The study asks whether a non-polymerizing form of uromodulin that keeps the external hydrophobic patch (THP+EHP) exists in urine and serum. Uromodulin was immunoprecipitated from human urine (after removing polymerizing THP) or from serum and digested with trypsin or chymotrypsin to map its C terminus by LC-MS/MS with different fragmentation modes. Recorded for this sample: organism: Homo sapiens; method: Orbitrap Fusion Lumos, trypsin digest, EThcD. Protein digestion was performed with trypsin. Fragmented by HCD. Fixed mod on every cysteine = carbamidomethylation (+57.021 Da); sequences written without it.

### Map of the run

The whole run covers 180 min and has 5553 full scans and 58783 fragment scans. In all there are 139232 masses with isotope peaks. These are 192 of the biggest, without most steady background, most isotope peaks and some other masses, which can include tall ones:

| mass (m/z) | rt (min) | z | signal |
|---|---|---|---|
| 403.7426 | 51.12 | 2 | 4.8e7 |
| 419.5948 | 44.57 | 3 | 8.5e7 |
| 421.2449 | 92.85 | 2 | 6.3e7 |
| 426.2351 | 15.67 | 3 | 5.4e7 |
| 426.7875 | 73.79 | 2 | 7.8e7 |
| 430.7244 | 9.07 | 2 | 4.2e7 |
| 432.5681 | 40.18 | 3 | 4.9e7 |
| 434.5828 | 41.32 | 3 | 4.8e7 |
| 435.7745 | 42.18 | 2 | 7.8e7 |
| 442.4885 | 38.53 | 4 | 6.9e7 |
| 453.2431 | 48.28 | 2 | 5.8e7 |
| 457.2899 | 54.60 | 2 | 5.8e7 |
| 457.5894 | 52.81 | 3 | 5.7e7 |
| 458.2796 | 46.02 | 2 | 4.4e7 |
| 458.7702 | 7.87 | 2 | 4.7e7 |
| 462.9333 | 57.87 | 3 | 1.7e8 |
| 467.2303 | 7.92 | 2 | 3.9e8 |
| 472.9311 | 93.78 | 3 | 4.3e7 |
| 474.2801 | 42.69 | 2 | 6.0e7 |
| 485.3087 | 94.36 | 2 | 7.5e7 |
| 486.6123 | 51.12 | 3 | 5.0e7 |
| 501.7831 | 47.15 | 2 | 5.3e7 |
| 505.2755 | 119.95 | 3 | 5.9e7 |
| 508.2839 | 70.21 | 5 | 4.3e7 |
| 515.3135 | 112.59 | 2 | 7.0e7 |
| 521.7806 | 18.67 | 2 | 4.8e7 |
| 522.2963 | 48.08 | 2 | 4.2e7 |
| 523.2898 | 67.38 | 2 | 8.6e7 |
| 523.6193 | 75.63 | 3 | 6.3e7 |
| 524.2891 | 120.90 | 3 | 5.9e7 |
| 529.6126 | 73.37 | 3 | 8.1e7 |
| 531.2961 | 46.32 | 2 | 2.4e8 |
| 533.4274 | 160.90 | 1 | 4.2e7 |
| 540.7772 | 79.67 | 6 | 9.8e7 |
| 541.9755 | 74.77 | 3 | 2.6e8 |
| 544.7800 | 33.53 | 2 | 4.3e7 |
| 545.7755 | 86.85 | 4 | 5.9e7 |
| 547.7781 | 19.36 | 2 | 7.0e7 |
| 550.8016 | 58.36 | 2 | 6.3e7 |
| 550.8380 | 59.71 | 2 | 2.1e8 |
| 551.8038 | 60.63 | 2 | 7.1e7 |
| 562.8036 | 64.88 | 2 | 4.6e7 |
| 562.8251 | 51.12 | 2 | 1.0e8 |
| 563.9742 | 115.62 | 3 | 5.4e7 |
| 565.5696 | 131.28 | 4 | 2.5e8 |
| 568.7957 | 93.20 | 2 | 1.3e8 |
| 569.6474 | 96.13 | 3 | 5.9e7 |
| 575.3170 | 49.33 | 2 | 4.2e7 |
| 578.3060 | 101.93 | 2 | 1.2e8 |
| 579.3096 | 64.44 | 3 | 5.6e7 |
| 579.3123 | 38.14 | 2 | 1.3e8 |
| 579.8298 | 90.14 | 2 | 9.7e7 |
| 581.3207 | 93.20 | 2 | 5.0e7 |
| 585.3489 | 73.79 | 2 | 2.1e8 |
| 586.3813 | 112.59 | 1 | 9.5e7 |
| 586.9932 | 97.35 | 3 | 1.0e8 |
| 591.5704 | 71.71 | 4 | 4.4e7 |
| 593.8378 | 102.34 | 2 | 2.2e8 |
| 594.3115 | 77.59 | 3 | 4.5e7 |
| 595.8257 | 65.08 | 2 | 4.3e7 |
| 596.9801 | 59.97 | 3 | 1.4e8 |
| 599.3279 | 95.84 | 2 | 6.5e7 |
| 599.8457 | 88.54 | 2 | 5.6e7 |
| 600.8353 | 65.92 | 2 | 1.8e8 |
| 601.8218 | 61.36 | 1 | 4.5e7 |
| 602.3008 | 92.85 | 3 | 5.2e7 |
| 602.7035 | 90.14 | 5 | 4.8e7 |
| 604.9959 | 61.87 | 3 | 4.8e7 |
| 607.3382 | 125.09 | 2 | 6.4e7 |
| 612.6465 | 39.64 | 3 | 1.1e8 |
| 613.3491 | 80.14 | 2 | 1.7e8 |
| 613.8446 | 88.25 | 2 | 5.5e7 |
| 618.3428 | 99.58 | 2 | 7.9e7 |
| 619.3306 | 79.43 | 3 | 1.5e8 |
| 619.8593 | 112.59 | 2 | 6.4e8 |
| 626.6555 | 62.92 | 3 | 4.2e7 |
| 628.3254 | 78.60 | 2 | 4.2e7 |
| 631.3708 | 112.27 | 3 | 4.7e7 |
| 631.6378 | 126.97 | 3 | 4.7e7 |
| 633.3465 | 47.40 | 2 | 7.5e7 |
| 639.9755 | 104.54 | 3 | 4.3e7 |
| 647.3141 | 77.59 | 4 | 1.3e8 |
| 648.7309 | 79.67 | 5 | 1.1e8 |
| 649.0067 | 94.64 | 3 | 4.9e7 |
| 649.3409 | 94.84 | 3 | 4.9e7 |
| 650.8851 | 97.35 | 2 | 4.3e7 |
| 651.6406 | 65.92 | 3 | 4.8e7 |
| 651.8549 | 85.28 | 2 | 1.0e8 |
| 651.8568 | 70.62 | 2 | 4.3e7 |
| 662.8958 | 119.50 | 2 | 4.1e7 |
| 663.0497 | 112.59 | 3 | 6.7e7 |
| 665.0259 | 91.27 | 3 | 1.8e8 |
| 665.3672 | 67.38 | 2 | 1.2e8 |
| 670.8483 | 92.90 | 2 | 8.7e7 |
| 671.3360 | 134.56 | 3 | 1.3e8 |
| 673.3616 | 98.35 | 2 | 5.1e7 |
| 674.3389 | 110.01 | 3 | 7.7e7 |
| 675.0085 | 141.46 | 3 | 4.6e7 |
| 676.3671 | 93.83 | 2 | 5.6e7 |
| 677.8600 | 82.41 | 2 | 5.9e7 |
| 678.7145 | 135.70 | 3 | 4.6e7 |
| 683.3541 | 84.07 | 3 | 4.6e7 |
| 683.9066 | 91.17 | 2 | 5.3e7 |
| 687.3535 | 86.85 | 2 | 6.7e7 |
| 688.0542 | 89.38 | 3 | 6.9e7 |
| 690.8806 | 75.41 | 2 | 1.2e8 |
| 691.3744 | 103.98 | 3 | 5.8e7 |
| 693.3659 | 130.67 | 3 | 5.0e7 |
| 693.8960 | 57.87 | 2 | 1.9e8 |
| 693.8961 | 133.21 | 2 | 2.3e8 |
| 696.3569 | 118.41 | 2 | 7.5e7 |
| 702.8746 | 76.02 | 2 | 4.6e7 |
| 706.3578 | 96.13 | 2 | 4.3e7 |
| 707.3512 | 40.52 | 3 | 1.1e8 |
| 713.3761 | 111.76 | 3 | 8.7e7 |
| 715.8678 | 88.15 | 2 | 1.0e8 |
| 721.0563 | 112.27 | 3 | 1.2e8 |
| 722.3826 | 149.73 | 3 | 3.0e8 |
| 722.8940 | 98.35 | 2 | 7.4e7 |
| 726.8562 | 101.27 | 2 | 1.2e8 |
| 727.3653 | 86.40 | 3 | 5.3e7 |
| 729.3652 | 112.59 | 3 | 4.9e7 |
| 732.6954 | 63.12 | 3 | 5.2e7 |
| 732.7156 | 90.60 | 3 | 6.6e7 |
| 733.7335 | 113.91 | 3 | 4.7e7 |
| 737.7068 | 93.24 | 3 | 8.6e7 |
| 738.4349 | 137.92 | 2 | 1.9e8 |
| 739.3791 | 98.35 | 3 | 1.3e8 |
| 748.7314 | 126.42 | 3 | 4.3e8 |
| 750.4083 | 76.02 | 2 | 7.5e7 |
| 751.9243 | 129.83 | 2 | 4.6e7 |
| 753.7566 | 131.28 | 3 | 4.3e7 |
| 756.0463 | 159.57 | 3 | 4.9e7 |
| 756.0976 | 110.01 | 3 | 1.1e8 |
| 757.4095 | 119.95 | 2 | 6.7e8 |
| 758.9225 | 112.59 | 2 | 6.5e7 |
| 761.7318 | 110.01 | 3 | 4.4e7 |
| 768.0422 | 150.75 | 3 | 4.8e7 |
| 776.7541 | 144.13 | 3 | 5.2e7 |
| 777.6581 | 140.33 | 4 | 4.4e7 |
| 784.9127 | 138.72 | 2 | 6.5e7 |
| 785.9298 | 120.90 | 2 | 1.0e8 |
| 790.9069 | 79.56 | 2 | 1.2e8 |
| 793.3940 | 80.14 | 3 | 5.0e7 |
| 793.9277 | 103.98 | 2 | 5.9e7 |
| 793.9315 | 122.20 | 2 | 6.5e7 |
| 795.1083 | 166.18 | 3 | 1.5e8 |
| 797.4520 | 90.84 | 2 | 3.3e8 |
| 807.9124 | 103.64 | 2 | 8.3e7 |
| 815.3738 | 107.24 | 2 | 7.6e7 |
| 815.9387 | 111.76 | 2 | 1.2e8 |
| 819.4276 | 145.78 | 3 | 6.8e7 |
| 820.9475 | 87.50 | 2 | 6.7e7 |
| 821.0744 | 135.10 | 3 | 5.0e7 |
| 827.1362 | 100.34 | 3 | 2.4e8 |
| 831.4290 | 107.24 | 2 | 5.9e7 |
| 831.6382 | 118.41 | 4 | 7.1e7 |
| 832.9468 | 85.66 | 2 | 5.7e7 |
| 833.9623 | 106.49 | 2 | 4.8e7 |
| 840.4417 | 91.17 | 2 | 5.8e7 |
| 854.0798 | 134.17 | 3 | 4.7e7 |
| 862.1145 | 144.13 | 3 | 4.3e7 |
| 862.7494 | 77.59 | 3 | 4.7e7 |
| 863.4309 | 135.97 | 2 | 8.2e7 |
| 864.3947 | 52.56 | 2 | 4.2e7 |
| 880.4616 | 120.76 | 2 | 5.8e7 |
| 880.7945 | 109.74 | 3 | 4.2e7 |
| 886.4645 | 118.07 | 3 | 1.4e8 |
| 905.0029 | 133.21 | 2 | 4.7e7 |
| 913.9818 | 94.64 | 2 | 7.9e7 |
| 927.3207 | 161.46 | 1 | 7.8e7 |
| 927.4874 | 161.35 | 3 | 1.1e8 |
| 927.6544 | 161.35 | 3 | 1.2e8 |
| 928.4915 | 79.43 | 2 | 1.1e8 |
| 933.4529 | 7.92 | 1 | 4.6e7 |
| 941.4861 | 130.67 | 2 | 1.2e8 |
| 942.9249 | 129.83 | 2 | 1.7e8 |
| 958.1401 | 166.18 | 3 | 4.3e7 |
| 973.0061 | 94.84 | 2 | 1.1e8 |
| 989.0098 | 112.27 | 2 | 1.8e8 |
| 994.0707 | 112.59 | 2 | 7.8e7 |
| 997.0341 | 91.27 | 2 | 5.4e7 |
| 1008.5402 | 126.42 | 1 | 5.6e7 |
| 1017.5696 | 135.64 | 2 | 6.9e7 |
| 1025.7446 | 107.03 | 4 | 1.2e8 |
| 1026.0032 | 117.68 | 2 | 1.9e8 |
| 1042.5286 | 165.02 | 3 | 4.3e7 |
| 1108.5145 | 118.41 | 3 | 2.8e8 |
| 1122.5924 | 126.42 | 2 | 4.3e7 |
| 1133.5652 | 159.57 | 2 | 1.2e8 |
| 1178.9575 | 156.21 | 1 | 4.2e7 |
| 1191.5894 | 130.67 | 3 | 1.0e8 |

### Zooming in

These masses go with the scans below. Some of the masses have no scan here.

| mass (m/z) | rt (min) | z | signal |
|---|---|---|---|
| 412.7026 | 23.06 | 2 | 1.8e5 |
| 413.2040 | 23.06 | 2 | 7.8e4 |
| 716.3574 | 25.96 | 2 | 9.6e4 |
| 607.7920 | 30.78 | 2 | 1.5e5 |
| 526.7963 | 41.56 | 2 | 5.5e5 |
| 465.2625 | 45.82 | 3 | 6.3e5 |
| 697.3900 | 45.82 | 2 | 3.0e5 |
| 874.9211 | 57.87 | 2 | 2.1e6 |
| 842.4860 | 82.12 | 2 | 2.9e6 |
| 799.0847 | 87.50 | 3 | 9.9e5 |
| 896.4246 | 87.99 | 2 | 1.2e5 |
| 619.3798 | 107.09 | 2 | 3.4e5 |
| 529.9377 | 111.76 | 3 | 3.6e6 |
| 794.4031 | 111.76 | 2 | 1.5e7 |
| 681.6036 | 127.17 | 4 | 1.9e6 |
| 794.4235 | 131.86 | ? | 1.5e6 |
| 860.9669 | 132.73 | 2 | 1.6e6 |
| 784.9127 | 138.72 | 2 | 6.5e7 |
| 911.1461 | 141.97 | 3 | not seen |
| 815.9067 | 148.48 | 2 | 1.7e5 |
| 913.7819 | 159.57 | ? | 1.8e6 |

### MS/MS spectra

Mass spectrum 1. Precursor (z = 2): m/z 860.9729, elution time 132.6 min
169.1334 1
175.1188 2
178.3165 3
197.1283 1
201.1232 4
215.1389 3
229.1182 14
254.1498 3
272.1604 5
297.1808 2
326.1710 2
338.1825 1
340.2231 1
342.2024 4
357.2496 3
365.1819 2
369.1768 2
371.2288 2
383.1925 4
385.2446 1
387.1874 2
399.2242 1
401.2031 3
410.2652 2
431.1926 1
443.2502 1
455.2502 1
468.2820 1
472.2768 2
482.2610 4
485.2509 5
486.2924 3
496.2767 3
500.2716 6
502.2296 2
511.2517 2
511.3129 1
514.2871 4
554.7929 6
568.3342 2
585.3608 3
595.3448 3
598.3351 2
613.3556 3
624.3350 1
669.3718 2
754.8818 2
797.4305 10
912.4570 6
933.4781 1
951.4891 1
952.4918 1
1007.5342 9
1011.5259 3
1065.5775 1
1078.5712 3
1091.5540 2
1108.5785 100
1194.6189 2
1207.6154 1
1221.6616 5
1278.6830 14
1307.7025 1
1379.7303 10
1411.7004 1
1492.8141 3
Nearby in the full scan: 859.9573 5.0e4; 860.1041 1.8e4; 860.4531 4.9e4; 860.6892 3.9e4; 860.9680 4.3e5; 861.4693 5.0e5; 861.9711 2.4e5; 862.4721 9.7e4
Top candidate: VELTGLPVDQAIFYR - 90%
Fragment ions:
* 169.1334 = internal-PV-CO
* 175.1188 = y1
* 197.1283 = internal-PV
* 201.1232 = a2
* 215.1389 = internal-LT
* 229.1182 = b2
* 254.1498 = internal-LTG-H2O
* 272.1604 = internal-LTG
* 338.1825 = y2
* 342.2024 = b3
* 385.2446 = internal-LTGL
* 401.2031 = internal-ELTG
* 443.2502 = b4
* 472.2768 = a5
* 482.2610 = b5-H2O
* 485.2509 = y3
* 500.2716 = b5
* 511.2517 = internal-PVDQA
* 554.7929 = y9 2+
* 585.3608 = a6
* 595.3448 = b6-H2O
* 598.3351 = y4
* 613.3556 = b6
* 624.3350 = internal-PVDQAI
* 669.3718 = y5
* 797.4305 = y6
* 912.4570 = y7
* 1011.5259 = y8
* 1091.5540 = y9-NH3
* 1108.5785 = y9
* 1221.6616 = y10
* 1278.6830 = y11
* 1379.7303 = y12
* 1492.8141 = y13

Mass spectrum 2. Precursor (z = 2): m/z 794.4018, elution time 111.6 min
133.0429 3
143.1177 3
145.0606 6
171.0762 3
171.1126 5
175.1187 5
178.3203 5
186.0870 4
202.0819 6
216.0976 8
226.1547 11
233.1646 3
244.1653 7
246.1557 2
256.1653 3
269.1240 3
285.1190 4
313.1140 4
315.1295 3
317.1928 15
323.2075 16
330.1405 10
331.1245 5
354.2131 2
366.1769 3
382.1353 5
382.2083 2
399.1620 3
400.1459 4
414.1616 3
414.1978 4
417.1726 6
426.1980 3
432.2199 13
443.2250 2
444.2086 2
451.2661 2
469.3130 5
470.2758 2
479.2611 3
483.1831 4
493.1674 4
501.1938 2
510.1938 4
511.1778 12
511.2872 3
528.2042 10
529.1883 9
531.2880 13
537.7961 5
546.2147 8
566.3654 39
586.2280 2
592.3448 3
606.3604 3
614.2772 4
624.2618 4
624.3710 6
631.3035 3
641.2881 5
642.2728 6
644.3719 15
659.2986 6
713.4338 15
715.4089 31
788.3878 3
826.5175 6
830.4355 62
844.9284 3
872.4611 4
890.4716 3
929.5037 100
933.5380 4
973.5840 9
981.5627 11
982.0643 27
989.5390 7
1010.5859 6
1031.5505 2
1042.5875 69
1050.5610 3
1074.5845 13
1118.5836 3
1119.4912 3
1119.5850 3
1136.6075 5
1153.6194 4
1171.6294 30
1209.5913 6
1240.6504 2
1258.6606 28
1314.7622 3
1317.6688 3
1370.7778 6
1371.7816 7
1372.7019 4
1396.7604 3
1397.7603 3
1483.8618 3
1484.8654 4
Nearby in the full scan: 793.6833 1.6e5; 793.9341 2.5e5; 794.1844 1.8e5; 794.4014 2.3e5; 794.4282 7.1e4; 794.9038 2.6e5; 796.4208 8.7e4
Top candidate: SGANSEIVDALVDAAR - 99%
Fragment ions:
* 145.0606 = b2
* 175.1187 = y1
* 186.0870 = internal-AN
* 202.0819 = internal-NS
* 216.0976 = b3
* 246.1557 = y2
* 313.1140 = b4-NH3
* 317.1928 = y3
* 330.1405 = b4
* 331.1245 = internal-NSE
* 399.1620 = b5-H2O
* 400.1459 = b5-NH3
* 417.1726 = b5
* 432.2199 = y4
* 444.2086 = internal-NSEI
* 528.2042 = b6-H2O
* 529.1883 = b6-NH3
* 531.2880 = y5
* 546.2147 = b6
* 631.3035 = a7
* 641.2881 = b7-H2O
* 642.2728 = b7-NH3
* 644.3719 = y6
* 659.2986 = b7
* 715.4089 = y7
* 830.4355 = y8
* 929.5037 = y9
* 1042.5875 = y10
* 1153.6194 = y11-H2O
* 1171.6294 = y11
* 1240.6504 = y12-H2O
* 1258.6606 = y12
* 1372.7019 = y13
Likely also present: IPKPSTPPGSSCPPGNILGGPSVFIFPPKPK/4 at m/z 793.43, with y2 244.1653, y4 469.3130, y5 566.3654, b6 624.3710, y6 713.4338, y7 826.5175, y8 973.5840, b12 1209.5913, y13 1370.7778, y14 1483.8618

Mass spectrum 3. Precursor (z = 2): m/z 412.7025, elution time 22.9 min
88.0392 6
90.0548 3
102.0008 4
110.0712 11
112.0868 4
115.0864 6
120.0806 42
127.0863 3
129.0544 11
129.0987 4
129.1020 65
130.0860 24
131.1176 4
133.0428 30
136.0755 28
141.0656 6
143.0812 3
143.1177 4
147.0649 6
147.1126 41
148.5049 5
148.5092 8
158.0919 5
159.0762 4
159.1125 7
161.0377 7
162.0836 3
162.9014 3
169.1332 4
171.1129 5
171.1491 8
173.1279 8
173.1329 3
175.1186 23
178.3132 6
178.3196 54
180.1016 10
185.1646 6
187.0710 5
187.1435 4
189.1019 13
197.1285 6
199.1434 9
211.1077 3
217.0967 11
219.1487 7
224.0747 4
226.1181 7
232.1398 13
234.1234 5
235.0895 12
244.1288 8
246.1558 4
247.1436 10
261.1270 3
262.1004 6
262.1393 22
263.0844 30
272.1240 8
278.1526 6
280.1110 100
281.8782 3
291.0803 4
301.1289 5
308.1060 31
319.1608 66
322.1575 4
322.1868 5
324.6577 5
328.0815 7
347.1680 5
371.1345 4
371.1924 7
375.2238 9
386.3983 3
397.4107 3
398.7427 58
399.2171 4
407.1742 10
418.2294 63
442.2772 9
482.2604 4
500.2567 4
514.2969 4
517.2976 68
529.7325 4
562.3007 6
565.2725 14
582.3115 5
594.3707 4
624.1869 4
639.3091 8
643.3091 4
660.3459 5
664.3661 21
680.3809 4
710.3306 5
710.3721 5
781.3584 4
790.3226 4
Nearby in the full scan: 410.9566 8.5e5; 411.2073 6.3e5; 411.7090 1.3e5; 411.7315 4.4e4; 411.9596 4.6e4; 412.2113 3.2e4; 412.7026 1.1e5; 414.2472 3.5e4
Top candidate: CFVVGDK - 99%
Fragment ions:
* 88.0392 = imm. D
* 120.0806 = imm. F
* 129.1020 = y1-H2O
* 130.0860 = y1-NH3
* 133.0428 = a1
* 147.1126 = y1
* 171.1491 = internal-VV-CO
* 199.1434 = internal-VV
* 219.1487 = internal-FV-CO
* 244.1288 = y2-H2O
* 247.1436 = internal-FV
* 262.1393 = y2
* 272.1240 = internal-VGD
* 280.1110 = a2
* 308.1060 = b2
* 319.1608 = y3
* 371.1924 = internal-VVGD
* 407.1742 = b3
* 418.2294 = y4
* 517.2976 = y5
* 664.3661 = y6

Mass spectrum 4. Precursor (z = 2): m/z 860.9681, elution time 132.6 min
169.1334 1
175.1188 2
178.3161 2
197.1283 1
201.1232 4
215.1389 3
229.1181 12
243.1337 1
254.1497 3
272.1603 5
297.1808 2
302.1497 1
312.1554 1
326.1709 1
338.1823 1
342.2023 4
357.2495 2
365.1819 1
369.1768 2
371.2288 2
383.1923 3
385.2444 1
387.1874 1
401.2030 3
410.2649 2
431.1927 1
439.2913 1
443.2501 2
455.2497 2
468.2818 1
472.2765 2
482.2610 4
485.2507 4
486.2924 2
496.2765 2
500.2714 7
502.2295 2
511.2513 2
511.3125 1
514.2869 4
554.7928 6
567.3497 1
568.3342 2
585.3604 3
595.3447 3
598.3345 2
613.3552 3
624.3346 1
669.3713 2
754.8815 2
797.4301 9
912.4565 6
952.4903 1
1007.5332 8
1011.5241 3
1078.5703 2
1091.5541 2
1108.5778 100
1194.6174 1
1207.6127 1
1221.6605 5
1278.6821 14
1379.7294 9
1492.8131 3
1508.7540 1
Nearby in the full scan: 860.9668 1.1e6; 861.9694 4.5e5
The same precursor as scan 1 and at about the same time. Shared peaks include that scan's y7, y8, y9, y9 2+, y10, y11, y12 and y13.
Top candidate: VELTGLPVDQAIFYR - 99%
Fragment ions:
* 169.1334 = internal-PV-CO
* 175.1188 = y1
* 197.1283 = internal-PV
* 201.1232 = a2
* 215.1389 = internal-LT
* 229.1181 = b2
* 243.1337 = internal-EL
* 254.1497 = internal-LTG-H2O
* 272.1603 = internal-LTG
* 312.1554 = internal-PVD
* 338.1823 = y2
* 342.2023 = b3
* 385.2444 = internal-LTGL
* 401.2030 = internal-ELTG
* 443.2501 = b4
* 472.2765 = a5
* 482.2610 = b5-H2O
* 485.2507 = y3
* 500.2714 = b5
* 511.2513 = internal-PVDQA
* 554.7928 = y9 2+
* 585.3604 = a6
* 595.3447 = b6-H2O
* 598.3345 = y4
* 613.3552 = b6
* 624.3346 = internal-PVDQAI
* 669.3713 = y5
* 797.4301 = y6
* 912.4565 = y7
* 1011.5241 = y8
* 1091.5541 = y9-NH3
* 1108.5778 = y9
* 1221.6605 = y10
* 1278.6821 = y11
* 1379.7294 = y12
* 1492.8131 = y13

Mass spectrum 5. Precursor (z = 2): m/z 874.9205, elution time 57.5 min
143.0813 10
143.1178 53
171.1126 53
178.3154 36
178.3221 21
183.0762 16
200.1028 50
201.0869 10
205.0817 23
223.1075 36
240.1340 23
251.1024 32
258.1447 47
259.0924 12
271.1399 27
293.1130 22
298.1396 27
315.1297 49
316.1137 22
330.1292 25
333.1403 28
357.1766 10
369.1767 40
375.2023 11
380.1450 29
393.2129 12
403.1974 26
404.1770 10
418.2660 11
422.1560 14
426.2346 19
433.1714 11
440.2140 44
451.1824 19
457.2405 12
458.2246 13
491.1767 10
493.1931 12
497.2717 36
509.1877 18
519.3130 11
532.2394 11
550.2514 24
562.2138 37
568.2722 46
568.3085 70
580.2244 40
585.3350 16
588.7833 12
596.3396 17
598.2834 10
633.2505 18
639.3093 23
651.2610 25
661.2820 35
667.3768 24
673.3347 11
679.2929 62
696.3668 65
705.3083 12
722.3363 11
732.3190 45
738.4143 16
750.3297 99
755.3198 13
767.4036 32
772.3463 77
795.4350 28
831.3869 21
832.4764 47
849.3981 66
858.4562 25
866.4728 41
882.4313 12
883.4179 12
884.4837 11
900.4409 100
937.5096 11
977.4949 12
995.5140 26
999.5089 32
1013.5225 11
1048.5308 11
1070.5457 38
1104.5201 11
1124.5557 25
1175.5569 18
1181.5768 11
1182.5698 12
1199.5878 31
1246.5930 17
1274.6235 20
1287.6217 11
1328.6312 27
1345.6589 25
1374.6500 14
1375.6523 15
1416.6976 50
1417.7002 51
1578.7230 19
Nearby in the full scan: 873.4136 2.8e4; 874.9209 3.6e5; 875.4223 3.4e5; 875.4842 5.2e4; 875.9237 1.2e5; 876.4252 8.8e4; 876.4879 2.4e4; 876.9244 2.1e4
Top candidate: AVSYEEAVKPAEAAQAD - 99%
Fragment ions:
* 143.0813 = internal-AA
* 143.1178 = a2
* 171.1126 = b2
* 183.0762 = internal-EA-H2O
* 200.1028 = internal-AQ
* 201.0869 = internal-EA
* 205.0817 = y2
* 223.1075 = internal-SY-CO
* 240.1340 = b3-H2O
* 251.1024 = internal-SY
* 258.1447 = b3
* 259.0924 = internal-EE
* 271.1399 = internal-AAQ
* 293.1130 = internal-YE
* 298.1396 = internal-PAE
* 315.1297 = y3-H2O
* 316.1137 = y3-NH3
* 330.1292 = internal-EEA
* 333.1403 = y3
* 369.1767 = internal-PAEA
* 380.1450 = internal-SYE
* 403.1974 = b4-H2O
* 404.1770 = y4
* 422.1560 = internal-YEE
* 426.2346 = internal-KPAE
* 440.2140 = internal-PAEAA
* 493.1931 = internal-YEEA
* 509.1877 = internal-SYEE
* 532.2394 = b5-H2O
* 550.2514 = b5
* 568.2722 = internal-PAEAAQ
* 661.2820 = b6-H2O
* 673.3347 = b13 2+
* 679.2929 = b6
* 722.3363 = a7
* 732.3190 = b7-H2O
* 750.3297 = b7
* 755.3198 = y8-NH3
* 772.3463 = y8
* 831.3869 = b8-H2O
* 849.3981 = b8
* 882.4313 = y9-H2O
* 883.4179 = y9-NH3
* 900.4409 = y9
* 977.4949 = b9
* 999.5089 = y10
* 1070.5457 = y11
* 1181.5768 = y12-H2O
* 1182.5698 = y12-NH3
* 1199.5878 = y12
* 1274.6235 = b12
* 1328.6312 = y13
* 1345.6589 = b13
* 1416.6976 = b14
* 1417.7002 = b14 13C
* 1578.7230 = y15

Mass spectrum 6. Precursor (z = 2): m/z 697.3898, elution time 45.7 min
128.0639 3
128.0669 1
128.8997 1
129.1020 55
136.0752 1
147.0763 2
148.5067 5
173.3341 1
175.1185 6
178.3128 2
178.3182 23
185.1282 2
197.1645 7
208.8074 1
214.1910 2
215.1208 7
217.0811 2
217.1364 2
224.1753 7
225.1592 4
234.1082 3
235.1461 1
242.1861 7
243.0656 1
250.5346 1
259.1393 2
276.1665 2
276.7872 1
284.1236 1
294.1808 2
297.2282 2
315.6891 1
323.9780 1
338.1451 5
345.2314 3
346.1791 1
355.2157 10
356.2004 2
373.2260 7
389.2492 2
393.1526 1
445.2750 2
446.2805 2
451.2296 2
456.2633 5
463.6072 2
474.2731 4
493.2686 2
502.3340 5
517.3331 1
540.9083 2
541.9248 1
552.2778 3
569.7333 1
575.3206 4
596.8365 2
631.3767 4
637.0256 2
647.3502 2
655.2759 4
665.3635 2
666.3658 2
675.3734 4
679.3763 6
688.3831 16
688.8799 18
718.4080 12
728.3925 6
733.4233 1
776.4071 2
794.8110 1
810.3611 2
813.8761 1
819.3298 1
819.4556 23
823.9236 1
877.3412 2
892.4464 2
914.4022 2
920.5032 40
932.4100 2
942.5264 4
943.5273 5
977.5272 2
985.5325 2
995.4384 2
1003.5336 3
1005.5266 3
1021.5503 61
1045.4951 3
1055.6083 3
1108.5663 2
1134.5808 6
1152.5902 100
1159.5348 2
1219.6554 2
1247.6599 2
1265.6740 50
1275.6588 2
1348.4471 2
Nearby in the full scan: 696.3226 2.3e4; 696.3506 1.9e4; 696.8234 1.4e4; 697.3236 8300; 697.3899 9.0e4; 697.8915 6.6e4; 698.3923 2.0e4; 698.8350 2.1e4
Top candidate: KLMTTTSELITR - 99%
Fragment ions:
* 175.1185 = y1
* 214.1910 = a2
* 217.0811 = internal-SE
* 224.1753 = b2-H2O
* 225.1592 = b2-NH3
* 242.1861 = b2
* 259.1393 = y2-NH3
* 276.1665 = y2
* 345.2314 = a3
* 346.1791 = internal-LMT
* 355.2157 = b3-H2O
* 356.2004 = b3-NH3
* 373.2260 = b3
* 389.2492 = y3
* 446.2805 = a4
* 456.2633 = b4-H2O
* 474.2731 = b4
* 502.3340 = y4
* 575.3206 = b5
* 631.3767 = y5
* 688.3831 = precursor-H2O 2+
* 688.8799 = precursor-NH3 2+
* 718.4080 = y6
* 819.4556 = y7
* 892.4464 = b8
* 920.5032 = y8
* 977.5272 = a9
* 1003.5336 = y9-H2O
* 1005.5266 = b9
* 1021.5503 = y9
* 1134.5808 = y10-H2O
* 1152.5902 = y10
* 1219.6554 = b11
* 1247.6599 = y11-H2O
* 1265.6740 = y11
Likely also present: AEHLTLPADVQAK/2 at m/z 696.88, with b3 338.1451, y4 445.2750, b4 451.2296, b5 552.2778, b6 665.3635, y7 728.3925, y9 942.5264, y10 1055.6083

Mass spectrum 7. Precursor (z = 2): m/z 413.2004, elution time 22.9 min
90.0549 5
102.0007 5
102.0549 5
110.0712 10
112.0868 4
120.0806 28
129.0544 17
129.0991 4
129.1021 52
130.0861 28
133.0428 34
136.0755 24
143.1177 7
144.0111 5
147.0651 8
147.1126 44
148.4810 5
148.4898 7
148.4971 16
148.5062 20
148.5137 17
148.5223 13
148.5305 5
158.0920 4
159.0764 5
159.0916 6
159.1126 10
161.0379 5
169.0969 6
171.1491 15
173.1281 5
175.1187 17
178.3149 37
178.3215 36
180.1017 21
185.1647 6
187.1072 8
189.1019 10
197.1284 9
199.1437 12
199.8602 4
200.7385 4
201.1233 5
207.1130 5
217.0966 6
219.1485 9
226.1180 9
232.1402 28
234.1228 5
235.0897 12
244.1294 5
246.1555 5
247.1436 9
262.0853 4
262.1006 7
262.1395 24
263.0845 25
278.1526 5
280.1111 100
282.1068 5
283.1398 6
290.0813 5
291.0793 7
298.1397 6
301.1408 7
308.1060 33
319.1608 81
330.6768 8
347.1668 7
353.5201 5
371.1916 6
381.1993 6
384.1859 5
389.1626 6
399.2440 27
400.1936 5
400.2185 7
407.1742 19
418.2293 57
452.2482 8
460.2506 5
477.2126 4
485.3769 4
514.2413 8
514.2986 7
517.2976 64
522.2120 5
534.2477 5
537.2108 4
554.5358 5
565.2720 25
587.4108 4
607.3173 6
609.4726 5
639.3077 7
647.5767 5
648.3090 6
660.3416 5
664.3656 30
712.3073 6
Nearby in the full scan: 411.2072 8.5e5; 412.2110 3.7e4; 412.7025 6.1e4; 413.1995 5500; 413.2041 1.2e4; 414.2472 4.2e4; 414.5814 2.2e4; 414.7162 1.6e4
Top candidate: CFVVGDK picked at isotope +1 - 90%
Fragment ions:
* 120.0806 = imm. F
* 129.1021 = y1-H2O
* 130.0861 = y1-NH3
* 133.0428 = a1
* 147.1126 = y1
* 171.1491 = internal-VV-CO
* 199.1437 = internal-VV
* 219.1485 = internal-FV-CO
* 244.1294 = y2-H2O
* 247.1436 = internal-FV
* 262.1395 = y2
* 280.1111 = a2
* 308.1060 = b2
* 319.1608 = y3
* 371.1916 = internal-VVGD
* 389.1626 = b3-H2O
* 400.2185 = y4-H2O
* 407.1742 = b3
* 418.2293 = y4
* 517.2976 = y5
* 664.3656 = y6

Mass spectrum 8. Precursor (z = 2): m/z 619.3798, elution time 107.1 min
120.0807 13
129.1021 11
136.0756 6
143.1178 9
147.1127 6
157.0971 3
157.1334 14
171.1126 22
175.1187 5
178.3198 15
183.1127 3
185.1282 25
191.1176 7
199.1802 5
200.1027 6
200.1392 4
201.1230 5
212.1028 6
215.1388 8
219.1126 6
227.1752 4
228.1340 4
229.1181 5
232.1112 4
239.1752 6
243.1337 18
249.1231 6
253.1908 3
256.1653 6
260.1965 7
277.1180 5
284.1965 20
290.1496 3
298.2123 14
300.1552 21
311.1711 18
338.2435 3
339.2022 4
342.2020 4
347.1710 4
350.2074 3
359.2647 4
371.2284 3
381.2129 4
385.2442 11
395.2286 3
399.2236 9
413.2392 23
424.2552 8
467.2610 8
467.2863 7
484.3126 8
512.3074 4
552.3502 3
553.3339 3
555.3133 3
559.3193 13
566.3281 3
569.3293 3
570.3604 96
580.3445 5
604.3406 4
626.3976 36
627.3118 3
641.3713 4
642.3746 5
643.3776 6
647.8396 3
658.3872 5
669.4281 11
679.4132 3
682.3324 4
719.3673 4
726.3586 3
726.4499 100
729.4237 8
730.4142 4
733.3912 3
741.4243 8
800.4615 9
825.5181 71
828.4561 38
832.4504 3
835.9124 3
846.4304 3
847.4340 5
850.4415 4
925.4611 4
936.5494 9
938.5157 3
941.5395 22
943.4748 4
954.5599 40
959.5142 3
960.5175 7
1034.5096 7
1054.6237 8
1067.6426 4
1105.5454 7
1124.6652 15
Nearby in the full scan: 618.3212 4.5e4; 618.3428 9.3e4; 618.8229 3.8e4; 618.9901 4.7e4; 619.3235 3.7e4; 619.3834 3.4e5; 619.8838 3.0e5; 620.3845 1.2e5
Top candidate: LGLEVGVPNVLK - 99%
Fragment ions:
* 129.1021 = y1-H2O
* 143.1178 = a2
* 147.1127 = y1
* 157.0971 = internal-VG
* 171.1126 = b2
* 201.1230 = internal-EV-CO
* 212.1028 = internal-PN
* 215.1388 = internal-LE-CO
* 229.1181 = internal-EV
* 243.1337 = internal-LE
* 256.1653 = internal-VGV
* 260.1965 = y2
* 284.1965 = b3
* 300.1552 = internal-GLE
* 311.1711 = internal-VPN
* 342.2020 = internal-LEV
* 359.2647 = y3
* 385.2442 = a4
* 395.2286 = b4-H2O
* 399.2236 = internal-GLEV
* 413.2392 = b4
* 424.2552 = internal-PNVL
* 484.3126 = a5
* 512.3074 = b5
* 553.3339 = y5-NH3
* 569.3293 = b6
* 570.3604 = y5
* 669.4281 = y6
* 726.4499 = y7
* 825.5181 = y8
* 936.5494 = y9-H2O
* 954.5599 = y9
* 1067.6426 = y10
* 1124.6652 = y11
Likely also present: LALLSDPVALAR/2 at m/z 619.88, with y1 175.1187, b2 185.1282, b3 298.2123, y6 626.3976, y7 741.4243, y8 828.4561, y9 941.5395, y10 1054.6237

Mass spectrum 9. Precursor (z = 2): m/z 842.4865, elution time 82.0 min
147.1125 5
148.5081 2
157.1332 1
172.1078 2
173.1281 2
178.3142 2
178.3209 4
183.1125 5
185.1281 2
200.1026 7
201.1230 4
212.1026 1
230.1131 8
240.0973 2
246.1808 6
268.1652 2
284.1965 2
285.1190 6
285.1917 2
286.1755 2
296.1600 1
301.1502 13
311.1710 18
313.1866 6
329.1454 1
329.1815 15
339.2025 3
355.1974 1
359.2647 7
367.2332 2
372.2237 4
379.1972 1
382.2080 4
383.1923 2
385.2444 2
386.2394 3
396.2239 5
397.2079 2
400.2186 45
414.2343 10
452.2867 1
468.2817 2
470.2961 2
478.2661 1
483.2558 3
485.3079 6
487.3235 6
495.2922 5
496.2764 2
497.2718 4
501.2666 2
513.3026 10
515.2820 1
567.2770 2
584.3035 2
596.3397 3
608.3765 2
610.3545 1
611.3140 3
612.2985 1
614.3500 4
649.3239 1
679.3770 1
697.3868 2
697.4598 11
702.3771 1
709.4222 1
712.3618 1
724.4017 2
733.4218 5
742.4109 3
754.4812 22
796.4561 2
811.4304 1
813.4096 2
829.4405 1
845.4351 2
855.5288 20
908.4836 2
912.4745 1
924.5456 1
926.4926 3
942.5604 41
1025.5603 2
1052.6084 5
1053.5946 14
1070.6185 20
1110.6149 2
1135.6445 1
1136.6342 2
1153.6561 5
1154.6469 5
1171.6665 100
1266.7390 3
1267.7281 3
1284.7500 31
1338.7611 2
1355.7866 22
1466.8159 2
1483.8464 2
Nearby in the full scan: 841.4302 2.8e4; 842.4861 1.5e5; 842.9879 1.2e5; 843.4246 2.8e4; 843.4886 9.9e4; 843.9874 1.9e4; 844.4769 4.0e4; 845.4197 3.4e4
Top candidate: VTQAITQSTGPLQLVK - 99%
Fragment ions:
* 147.1125 = y1
* 157.1332 = internal-AI-CO
* 172.1078 = internal-QA-CO
* 173.1281 = a2
* 183.1125 = b2-H2O
* 185.1281 = internal-AI
* 200.1026 = internal-QA
* 201.1230 = b2
* 212.1026 = internal-TQ-H2O
* 230.1131 = internal-TQ
* 246.1808 = y2
* 268.1652 = internal-GPL
* 286.1755 = internal-AIT
* 301.1502 = internal-TQA
* 311.1710 = b3-H2O
* 313.1866 = internal-QAI
* 329.1815 = b3
* 339.2025 = internal-PLQ
* 359.2647 = y3
* 372.2237 = a4
* 382.2080 = b4-H2O
* 383.1923 = b4-NH3
* 396.2239 = internal-GPLQ
* 400.2186 = b4
* 414.2343 = internal-TQAI
* 452.2867 = internal-PLQL
* 470.2961 = y4-NH3
* 485.3079 = a5
* 487.3235 = y4
* 495.2922 = b5-H2O
* 496.2764 = b5-NH3
* 513.3026 = b5
* 596.3397 = b6-H2O
* 614.3500 = b6
* 697.4598 = y6
* 724.4017 = b7-H2O
* 733.4218 = y14-H2O 2+
* 742.4109 = b7
* 754.4812 = y7
* 811.4304 = b8-H2O
* 829.4405 = b8
* 855.5288 = y8
* 912.4745 = b9-H2O
* 924.5456 = y9-H2O
* 942.5604 = y9
* 1052.6084 = y10-H2O
* 1053.5946 = y10-NH3
* 1070.6185 = y10
* 1153.6561 = y11-H2O
* 1154.6469 = y11-NH3
* 1171.6665 = y11
* 1266.7390 = y12-H2O
* 1267.7281 = y12-NH3
* 1284.7500 = y12
* 1338.7611 = y13-NH3
* 1355.7866 = y13
* 1466.8159 = y14-NH3
* 1483.8464 = y14

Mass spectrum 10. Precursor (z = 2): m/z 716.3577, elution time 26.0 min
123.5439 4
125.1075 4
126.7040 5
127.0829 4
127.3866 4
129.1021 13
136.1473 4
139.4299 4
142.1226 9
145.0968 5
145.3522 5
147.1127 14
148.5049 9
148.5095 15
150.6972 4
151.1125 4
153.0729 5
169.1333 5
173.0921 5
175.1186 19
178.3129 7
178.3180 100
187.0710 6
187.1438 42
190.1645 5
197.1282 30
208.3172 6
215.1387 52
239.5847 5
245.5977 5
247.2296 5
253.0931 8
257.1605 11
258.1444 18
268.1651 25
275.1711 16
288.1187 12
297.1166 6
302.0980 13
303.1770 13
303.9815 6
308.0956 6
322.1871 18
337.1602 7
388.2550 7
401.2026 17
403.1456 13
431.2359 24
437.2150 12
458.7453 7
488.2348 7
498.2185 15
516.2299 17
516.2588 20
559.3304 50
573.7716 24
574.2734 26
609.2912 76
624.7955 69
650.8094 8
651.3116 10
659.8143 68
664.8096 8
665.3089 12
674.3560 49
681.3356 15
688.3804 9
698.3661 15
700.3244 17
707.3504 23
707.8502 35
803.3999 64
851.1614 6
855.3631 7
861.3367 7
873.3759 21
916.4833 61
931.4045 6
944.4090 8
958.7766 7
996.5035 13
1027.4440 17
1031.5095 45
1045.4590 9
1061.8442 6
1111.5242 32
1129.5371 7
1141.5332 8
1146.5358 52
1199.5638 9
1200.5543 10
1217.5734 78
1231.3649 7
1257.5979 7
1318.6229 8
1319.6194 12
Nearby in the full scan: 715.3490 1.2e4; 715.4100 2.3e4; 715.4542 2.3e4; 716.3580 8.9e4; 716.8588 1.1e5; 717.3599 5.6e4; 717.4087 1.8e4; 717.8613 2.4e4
Top candidate: LTADDLEDKQQR - 99%
Fragment ions:
* 145.0968 = internal-TA-CO
* 173.0921 = internal-TA
* 175.1186 = y1
* 187.0710 = internal-AD
* 187.1438 = a2
* 197.1282 = b2-H2O
* 215.1387 = b2
* 257.1605 = internal-KQ
* 268.1651 = b3-H2O
* 288.1187 = internal-TAD
* 302.0980 = internal-ADD
* 303.1770 = y2
* 401.2026 = b4
* 403.1456 = internal-TADD
* 431.2359 = y3
* 458.7453 = y7 2+
* 488.2348 = a5
* 498.2185 = b5-H2O
* 516.2299 = b5
* 516.2588 = y8 2+
* 559.3304 = y4
* 573.7716 = y9 2+
* 574.2734 = y9 2+ 13C
* 609.2912 = y10 2+
* 650.8094 = y11-H2O 2+
* 651.3116 = y11-H2O 2+ 13C
* 659.8143 = y11 2+
* 674.3560 = y5
* 707.3504 = precursor-H2O 2+
* 707.8502 = precursor-NH3 2+
* 803.3999 = y6
* 873.3759 = b8
* 916.4833 = y7
* 1031.5095 = y8
* 1111.5242 = b10-H2O
* 1129.5371 = b10
* 1146.5358 = y9
* 1199.5638 = y10-H2O
* 1200.5543 = y10-NH3
* 1217.5734 = y10
* 1257.5979 = b11
* 1318.6229 = y11
* 1319.6194 = y11 13C
Likely also present: ALHDDGTYATIQK/2 at m/z 716.86, with y1 147.1127, y2 275.1711, b3 322.1871, y3 388.2550, b4 437.2150, b9 944.4090, y9 996.5035, b10 1045.4590

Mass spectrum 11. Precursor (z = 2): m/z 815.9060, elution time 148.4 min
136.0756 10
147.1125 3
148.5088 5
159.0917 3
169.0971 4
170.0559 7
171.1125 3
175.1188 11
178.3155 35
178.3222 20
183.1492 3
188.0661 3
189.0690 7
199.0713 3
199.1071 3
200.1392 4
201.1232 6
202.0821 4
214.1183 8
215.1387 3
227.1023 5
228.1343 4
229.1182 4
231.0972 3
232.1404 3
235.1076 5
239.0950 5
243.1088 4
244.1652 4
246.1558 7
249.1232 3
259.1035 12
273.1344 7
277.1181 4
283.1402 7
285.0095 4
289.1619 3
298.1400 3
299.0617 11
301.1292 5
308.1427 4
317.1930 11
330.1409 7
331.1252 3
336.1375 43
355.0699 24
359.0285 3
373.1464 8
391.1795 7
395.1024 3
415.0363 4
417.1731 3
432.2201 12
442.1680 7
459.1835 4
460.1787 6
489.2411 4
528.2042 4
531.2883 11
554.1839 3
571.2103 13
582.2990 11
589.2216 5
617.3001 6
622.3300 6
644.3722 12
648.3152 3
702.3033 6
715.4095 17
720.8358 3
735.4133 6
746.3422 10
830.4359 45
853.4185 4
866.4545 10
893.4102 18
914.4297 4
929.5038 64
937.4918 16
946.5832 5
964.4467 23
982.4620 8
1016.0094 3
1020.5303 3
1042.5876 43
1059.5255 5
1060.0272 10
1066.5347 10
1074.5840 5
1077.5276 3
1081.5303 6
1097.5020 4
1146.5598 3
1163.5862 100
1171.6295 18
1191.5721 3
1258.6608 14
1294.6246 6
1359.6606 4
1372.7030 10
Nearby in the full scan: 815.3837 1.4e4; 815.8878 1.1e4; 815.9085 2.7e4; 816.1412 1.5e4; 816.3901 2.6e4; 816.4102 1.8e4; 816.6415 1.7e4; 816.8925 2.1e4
Against scan 2, this peptide measures about 43.01 Da heavier. The peaks in common include scan 2's y6, y7, y8, y9, y10, y11, y12 and y13. Shifted by that mass: scan 2's b2 to 188.0661, b3 to 259.1035, b4 to 373.1464, b5 to 460.1787, b6 to 589.2216.
Top candidate: [Carbamyl]-SGANSEIVDALVDAAR - 85%
Fragment ions:
* 170.0559 = b2-H2O
* 175.1188 = y1
* 188.0661 = b2
* 243.1088 = internal-GAN
* 246.1558 = y2
* 259.1035 = b3
* 317.1930 = y3
* 330.1409 = internal-GANS
* 331.1252 = internal-NSE
* 373.1464 = b4
* 432.2201 = y4
* 442.1680 = b5-H2O
* 460.1787 = b5
* 531.2883 = y5
* 571.2103 = b6-H2O
* 589.2216 = b6
* 644.3722 = y6
* 702.3033 = b7
* 715.4095 = y7
* 830.4359 = y8
* 929.5038 = y9
* 1042.5876 = y10
* 1171.6295 = y11
* 1258.6608 = y12
* 1372.7030 = y13

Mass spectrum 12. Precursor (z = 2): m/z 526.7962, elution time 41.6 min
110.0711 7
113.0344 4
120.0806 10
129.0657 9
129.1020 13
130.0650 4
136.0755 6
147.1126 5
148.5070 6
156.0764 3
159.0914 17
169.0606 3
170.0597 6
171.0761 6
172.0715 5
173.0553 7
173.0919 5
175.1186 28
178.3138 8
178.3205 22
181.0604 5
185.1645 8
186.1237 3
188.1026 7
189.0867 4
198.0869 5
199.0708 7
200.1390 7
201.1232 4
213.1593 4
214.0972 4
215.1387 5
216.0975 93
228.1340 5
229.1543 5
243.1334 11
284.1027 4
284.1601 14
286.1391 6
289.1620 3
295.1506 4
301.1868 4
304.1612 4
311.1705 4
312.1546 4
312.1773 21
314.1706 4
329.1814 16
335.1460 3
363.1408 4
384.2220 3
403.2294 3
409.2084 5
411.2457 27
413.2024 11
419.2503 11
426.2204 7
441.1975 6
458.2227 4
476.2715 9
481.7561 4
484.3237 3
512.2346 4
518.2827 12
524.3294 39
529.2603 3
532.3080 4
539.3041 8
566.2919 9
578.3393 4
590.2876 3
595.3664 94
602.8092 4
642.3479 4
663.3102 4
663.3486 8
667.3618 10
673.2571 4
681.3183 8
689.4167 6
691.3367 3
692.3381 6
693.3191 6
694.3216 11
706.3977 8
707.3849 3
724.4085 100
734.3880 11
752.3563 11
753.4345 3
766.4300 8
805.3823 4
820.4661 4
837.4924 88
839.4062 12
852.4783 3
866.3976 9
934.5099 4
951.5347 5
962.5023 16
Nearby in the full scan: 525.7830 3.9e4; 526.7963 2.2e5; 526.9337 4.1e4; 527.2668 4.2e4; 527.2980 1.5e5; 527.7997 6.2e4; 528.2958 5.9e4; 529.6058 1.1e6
Top candidate: TNLEALVHR - 99%
Fragment ions:
* 110.0711 = imm. H
* 175.1186 = y1
* 185.1645 = internal-LV-CO
* 188.1026 = a2
* 198.0869 = b2-H2O
* 199.0708 = b2-NH3
* 200.1390 = internal-NL-CO
* 213.1593 = internal-LV
* 215.1387 = internal-LE-CO
* 216.0975 = b2
* 228.1340 = internal-NL
* 243.1334 = internal-LE
* 295.1506 = y2-NH3
* 301.1868 = a3
* 311.1705 = b3-H2O
* 312.1546 = b3-NH3
* 312.1773 = y2
* 314.1706 = internal-LEA
* 329.1814 = b3
* 411.2457 = y3
* 419.2503 = y7 2+
* 441.1975 = b4-NH3
* 458.2227 = b4
* 476.2715 = y8 2+
* 512.2346 = b5-NH3
* 518.2827 = precursor-NH3 2+
* 524.3294 = y4
* 529.2603 = b5
* 578.3393 = y5-NH3
* 595.3664 = y5
* 642.3479 = b6
* 706.3977 = y6-H2O
* 707.3849 = y6-NH3
* 724.4085 = y6
* 820.4661 = y7-NH3
* 837.4924 = y7
* 934.5099 = y8-NH3
* 951.5347 = y8

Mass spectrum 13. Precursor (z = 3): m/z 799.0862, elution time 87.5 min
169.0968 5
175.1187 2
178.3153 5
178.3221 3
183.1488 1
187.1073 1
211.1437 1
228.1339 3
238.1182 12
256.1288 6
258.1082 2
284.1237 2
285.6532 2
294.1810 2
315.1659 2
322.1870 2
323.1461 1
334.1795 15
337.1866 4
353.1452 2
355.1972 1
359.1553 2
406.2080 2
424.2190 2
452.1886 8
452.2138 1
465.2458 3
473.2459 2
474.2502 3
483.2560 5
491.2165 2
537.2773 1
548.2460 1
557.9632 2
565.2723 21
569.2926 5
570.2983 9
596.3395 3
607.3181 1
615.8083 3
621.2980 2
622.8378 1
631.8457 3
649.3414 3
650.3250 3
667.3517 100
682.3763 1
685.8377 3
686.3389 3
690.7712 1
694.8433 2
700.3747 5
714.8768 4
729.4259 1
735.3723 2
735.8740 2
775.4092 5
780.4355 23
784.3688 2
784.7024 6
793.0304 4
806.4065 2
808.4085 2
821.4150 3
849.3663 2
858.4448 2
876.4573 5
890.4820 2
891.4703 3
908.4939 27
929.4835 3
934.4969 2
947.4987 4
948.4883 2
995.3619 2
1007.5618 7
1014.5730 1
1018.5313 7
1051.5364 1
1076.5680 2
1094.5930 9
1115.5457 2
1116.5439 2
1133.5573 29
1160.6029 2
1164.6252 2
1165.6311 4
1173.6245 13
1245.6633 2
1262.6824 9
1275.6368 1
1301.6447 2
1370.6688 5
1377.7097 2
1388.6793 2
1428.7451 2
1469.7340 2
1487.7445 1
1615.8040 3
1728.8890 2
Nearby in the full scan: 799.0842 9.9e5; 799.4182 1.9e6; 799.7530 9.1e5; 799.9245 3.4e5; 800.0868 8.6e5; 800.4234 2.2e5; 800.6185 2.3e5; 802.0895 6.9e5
Top candidate: ANHELPLTAADPASVQLPPGSGPR - 99%
Fragment ions:
* 169.0968 = internal-PA
* 175.1187 = y1
* 183.1488 = internal-LP-CO
* 187.1073 = internal-SV
* 211.1437 = internal-LP
* 228.1339 = internal-VQ
* 238.1182 = internal-PAS-H2O
* 256.1288 = internal-PAS
* 258.1082 = internal-AAD
* 284.1237 = internal-ADP
* 285.6532 = y6 2+
* 315.1659 = internal-SVQ
* 323.1461 = b3
* 334.1795 = y7 2+
* 355.1972 = internal-PASV
* 359.1553 = internal-TAAD
* 452.1886 = b4
* 465.2458 = b9-H2O 2+
* 473.2459 = y5
* 474.2502 = b9 2+
* 483.2560 = internal-PASVQ
* 537.2773 = a5
* 548.2460 = b5-NH3
* 565.2723 = b5
* 569.2926 = internal-PLTAAD
* 570.2983 = y6
* 596.3395 = internal-PASVQL
* 615.8083 = b12 2+
* 622.8378 = y13-H2O 2+
* 631.8457 = y13 2+
* 649.3414 = y7-H2O
* 650.3250 = y7-NH3
* 667.3517 = y7
* 685.8377 = b14-H2O 2+
* 686.3389 = b14-H2O 2+ 13C
* 694.8433 = b14 2+
* 735.3723 = b15-H2O 2+
* 735.8740 = b15-H2O 2+ 13C
* 775.4092 = b7
* 780.4355 = y8
* 808.4085 = b16 2+
* 858.4448 = b8-H2O
* 876.4573 = b8
* 890.4820 = y9-H2O
* 891.4703 = y9-NH3
* 908.4939 = y9
* 929.4835 = b9-H2O
* 947.4987 = b9
* 1007.5618 = y10
* 1018.5313 = b10
* 1094.5930 = y11
* 1115.5457 = b11-H2O
* 1116.5439 = b11-H2O 13C
* 1133.5573 = b11
* 1165.6311 = y12
* 1245.6633 = y13-NH3
* 1262.6824 = y13
* 1301.6447 = b13
* 1370.6688 = b14-H2O
* 1377.7097 = y14
* 1388.6793 = b14
* 1469.7340 = b15-H2O
* 1487.7445 = b15
* 1615.8040 = b16
* 1728.8890 = b17

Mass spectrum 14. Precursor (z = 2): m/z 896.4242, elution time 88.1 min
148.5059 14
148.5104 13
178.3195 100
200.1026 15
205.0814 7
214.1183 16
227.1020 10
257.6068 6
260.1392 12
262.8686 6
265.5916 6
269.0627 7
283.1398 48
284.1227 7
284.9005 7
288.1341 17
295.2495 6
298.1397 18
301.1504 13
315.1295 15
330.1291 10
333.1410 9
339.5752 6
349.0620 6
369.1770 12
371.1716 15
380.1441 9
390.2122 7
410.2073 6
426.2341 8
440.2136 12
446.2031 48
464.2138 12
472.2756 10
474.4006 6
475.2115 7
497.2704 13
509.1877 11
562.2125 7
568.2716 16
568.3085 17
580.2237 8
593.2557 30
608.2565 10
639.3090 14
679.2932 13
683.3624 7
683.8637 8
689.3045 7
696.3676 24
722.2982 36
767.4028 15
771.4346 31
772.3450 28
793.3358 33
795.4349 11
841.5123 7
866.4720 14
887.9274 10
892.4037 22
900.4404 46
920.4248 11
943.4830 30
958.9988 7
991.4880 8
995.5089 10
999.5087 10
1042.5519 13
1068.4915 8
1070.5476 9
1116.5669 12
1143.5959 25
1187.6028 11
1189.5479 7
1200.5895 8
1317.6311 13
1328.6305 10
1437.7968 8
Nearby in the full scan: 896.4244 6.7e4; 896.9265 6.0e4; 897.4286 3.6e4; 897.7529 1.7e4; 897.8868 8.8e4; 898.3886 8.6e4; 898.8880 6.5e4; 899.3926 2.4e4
Compared with scan 5, this peptide measures about 43.01 Da heavier. The peaks in common include that scan's y2, y3, y8, y9, y10, y11 and y13. Shifted by that mass: scan 5's b2 to 214.1183, b3 to 301.1504, b5 to 593.2557, b6 to 722.2982, b7 to 793.3358.
Top candidate: [Carbamyl]-AVSYEEAVKPAEAAQAD - 90%
Fragment ions:
* 205.0814 = y2
* 214.1183 = b2
* 283.1398 = b3-H2O
* 298.1397 = internal-PAE
* 301.1504 = b3
* 315.1295 = y3-H2O
* 330.1291 = internal-EEA
* 333.1410 = y3
* 369.1770 = internal-PAEA
* 380.1441 = internal-SYE
* 426.2341 = internal-KPAE
* 440.2136 = internal-PAEAA
* 446.2031 = b4-H2O
* 464.2138 = b4
* 475.2115 = y5
* 509.1877 = internal-SYEE
* 568.2716 = internal-PAEAAQ
* 593.2557 = b5
* 722.2982 = b6
* 772.3450 = y8
* 793.3358 = b7
* 892.4037 = b8
* 900.4404 = y9
* 999.5087 = y10
* 1070.5476 = y11
* 1317.6311 = b12
* 1328.6305 = y13

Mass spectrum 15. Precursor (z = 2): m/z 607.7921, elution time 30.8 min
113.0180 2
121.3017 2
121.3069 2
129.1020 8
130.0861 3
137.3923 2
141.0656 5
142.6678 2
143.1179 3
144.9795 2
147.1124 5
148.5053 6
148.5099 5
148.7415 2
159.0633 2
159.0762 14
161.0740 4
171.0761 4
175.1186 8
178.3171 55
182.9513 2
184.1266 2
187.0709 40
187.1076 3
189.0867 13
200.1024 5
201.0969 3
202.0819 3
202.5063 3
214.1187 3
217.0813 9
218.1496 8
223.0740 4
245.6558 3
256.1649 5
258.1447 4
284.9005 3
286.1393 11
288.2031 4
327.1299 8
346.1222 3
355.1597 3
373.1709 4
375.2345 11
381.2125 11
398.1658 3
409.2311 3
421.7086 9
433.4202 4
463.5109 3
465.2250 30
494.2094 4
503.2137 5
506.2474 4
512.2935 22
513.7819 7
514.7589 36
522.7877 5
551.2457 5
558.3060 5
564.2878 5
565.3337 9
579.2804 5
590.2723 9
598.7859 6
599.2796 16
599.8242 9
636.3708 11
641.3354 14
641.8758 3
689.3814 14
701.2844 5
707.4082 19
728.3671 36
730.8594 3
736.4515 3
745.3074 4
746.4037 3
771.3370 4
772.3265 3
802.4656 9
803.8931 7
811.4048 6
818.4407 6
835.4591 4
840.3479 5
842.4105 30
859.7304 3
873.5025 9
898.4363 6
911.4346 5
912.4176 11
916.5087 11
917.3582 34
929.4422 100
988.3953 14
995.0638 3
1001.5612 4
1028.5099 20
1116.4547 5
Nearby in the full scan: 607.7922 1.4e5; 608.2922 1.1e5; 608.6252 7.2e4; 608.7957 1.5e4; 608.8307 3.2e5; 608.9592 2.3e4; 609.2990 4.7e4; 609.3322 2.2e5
Top candidate: GEVSNSEHSLR - 99%
Fragment ions:
* 159.0762 = a2
* 175.1186 = y1
* 187.0709 = b2
* 187.1076 = internal-VS
* 189.0867 = internal-SE-CO
* 202.0819 = internal-SN
* 217.0813 = internal-SE
* 258.1447 = a3
* 286.1393 = b3
* 288.2031 = y2
* 355.1597 = b4-H2O
* 373.1709 = b4
* 375.2345 = y3
* 421.7086 = y7 2+
* 465.2250 = y8 2+
* 506.2474 = y9-NH3 2+
* 512.2935 = y4
* 514.7589 = y9 2+
* 579.2804 = y10 2+
* 598.7859 = precursor-H2O 2+
* 599.2796 = precursor-NH3 2+
* 641.3354 = y5
* 728.3671 = y6
* 840.3479 = b8
* 842.4105 = y7
* 911.4346 = y8-H2O
* 912.4176 = y8-NH3
* 929.4422 = y8
* 1028.5099 = y9

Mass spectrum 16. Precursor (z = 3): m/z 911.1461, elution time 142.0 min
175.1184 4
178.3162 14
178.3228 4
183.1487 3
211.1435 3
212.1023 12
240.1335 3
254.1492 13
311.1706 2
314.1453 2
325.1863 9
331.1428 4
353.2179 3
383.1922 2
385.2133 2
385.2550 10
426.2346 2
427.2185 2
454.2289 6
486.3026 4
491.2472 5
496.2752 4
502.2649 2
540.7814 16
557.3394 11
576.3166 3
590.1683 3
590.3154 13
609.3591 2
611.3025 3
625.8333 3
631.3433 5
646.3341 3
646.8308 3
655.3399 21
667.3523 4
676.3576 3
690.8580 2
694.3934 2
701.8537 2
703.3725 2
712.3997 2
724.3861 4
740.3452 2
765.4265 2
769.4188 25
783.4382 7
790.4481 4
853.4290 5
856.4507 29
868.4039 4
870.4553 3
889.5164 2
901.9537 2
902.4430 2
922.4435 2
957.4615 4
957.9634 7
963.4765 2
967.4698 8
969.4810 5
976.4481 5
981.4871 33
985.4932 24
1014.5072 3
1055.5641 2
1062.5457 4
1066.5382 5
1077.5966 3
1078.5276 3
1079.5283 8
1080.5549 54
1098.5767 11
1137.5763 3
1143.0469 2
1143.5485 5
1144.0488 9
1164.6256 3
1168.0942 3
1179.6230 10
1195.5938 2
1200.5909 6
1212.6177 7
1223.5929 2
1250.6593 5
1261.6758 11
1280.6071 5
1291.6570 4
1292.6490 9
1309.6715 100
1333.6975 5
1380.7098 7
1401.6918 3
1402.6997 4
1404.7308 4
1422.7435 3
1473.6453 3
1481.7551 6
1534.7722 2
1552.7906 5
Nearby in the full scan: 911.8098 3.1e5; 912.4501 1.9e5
Top candidate: LPLGDLDEQVVATAPNLESPDATPLR - 98%
Fragment ions:
* 175.1184 = y1
* 183.1487 = a2
* 211.1435 = b2
* 212.1023 = internal-PN
* 325.1863 = internal-PNL
* 383.1922 = internal-PLGD
* 385.2133 = y7 2+
* 385.2550 = y3
* 427.2185 = internal-LESP
* 454.2289 = internal-PNLE
* 486.3026 = y4
* 496.2752 = b5
* 540.7814 = y10-H2O 2+
* 557.3394 = y5
* 609.3591 = b6
* 611.3025 = internal-PLGDLD
* 646.3341 = y12-H2O 2+
* 646.8308 = y12-NH3 2+
* 655.3399 = y12 2+
* 690.8580 = y13 2+
* 724.3861 = b7
* 769.4188 = y7
* 853.4290 = b8
* 856.4507 = y8
* 963.4765 = b9-H2O
* 981.4871 = b9
* 985.4932 = y9
* 1062.5457 = b10-H2O
* 1080.5549 = b10
* 1098.5767 = y10
* 1179.6230 = b11
* 1195.5938 = y11-NH3
* 1212.6177 = y11
* 1250.6593 = b12
* 1291.6570 = y12-H2O
* 1292.6490 = y12-NH3
* 1309.6715 = y12
* 1333.6975 = b13-H2O
* 1380.7098 = y13
* 1404.7308 = b14-H2O
* 1422.7435 = b14
* 1481.7551 = y14
* 1534.7722 = y15-H2O
* 1552.7906 = y15
Likely also present: APSVFPLAPCCGDTPSSTVTLGCLVK/3 at m/z 912.12, with b5 502.2649, y5 576.3166, b7 712.3997, b8 783.4382, y7 790.4481, y8 889.5164, y10 1077.5966, y11 1164.6256, y12 1261.6758, b14 1473.6453

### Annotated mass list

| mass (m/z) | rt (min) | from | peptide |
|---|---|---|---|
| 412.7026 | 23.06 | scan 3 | CFVVGDK |
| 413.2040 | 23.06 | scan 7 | CFVVGDK picked at isotope +1 |
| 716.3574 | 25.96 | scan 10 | LTADDLEDKQQR |
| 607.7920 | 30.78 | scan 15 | GEVSNSEHSLR |
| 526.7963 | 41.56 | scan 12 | TNLEALVHR |
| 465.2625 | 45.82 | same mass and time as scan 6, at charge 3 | KLMTTTSELITR |
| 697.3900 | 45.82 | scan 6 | KLMTTTSELITR |
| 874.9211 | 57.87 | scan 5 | AVSYEEAVKPAEAAQAD |
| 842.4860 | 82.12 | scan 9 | VTQAITQSTGPLQLVK |
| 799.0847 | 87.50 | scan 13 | ANHELPLTAADPASVQLPPGSGPR |
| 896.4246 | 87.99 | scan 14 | [Carbamyl]-AVSYEEAVKPAEAAQAD |
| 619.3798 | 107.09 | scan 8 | LGLEVGVPNVLK |
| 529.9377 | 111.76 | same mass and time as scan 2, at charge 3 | SGANSEIVDALVDAAR |
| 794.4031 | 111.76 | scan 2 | SGANSEIVDALVDAAR |
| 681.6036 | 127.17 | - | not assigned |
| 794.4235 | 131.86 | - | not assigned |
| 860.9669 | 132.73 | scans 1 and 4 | VELTGLPVDQAIFYR |
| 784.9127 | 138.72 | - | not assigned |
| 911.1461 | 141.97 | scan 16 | LPLGDLDEQVVATAPNLESPDATPLR |
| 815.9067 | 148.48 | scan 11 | [Carbamyl]-SGANSEIVDALVDAAR |
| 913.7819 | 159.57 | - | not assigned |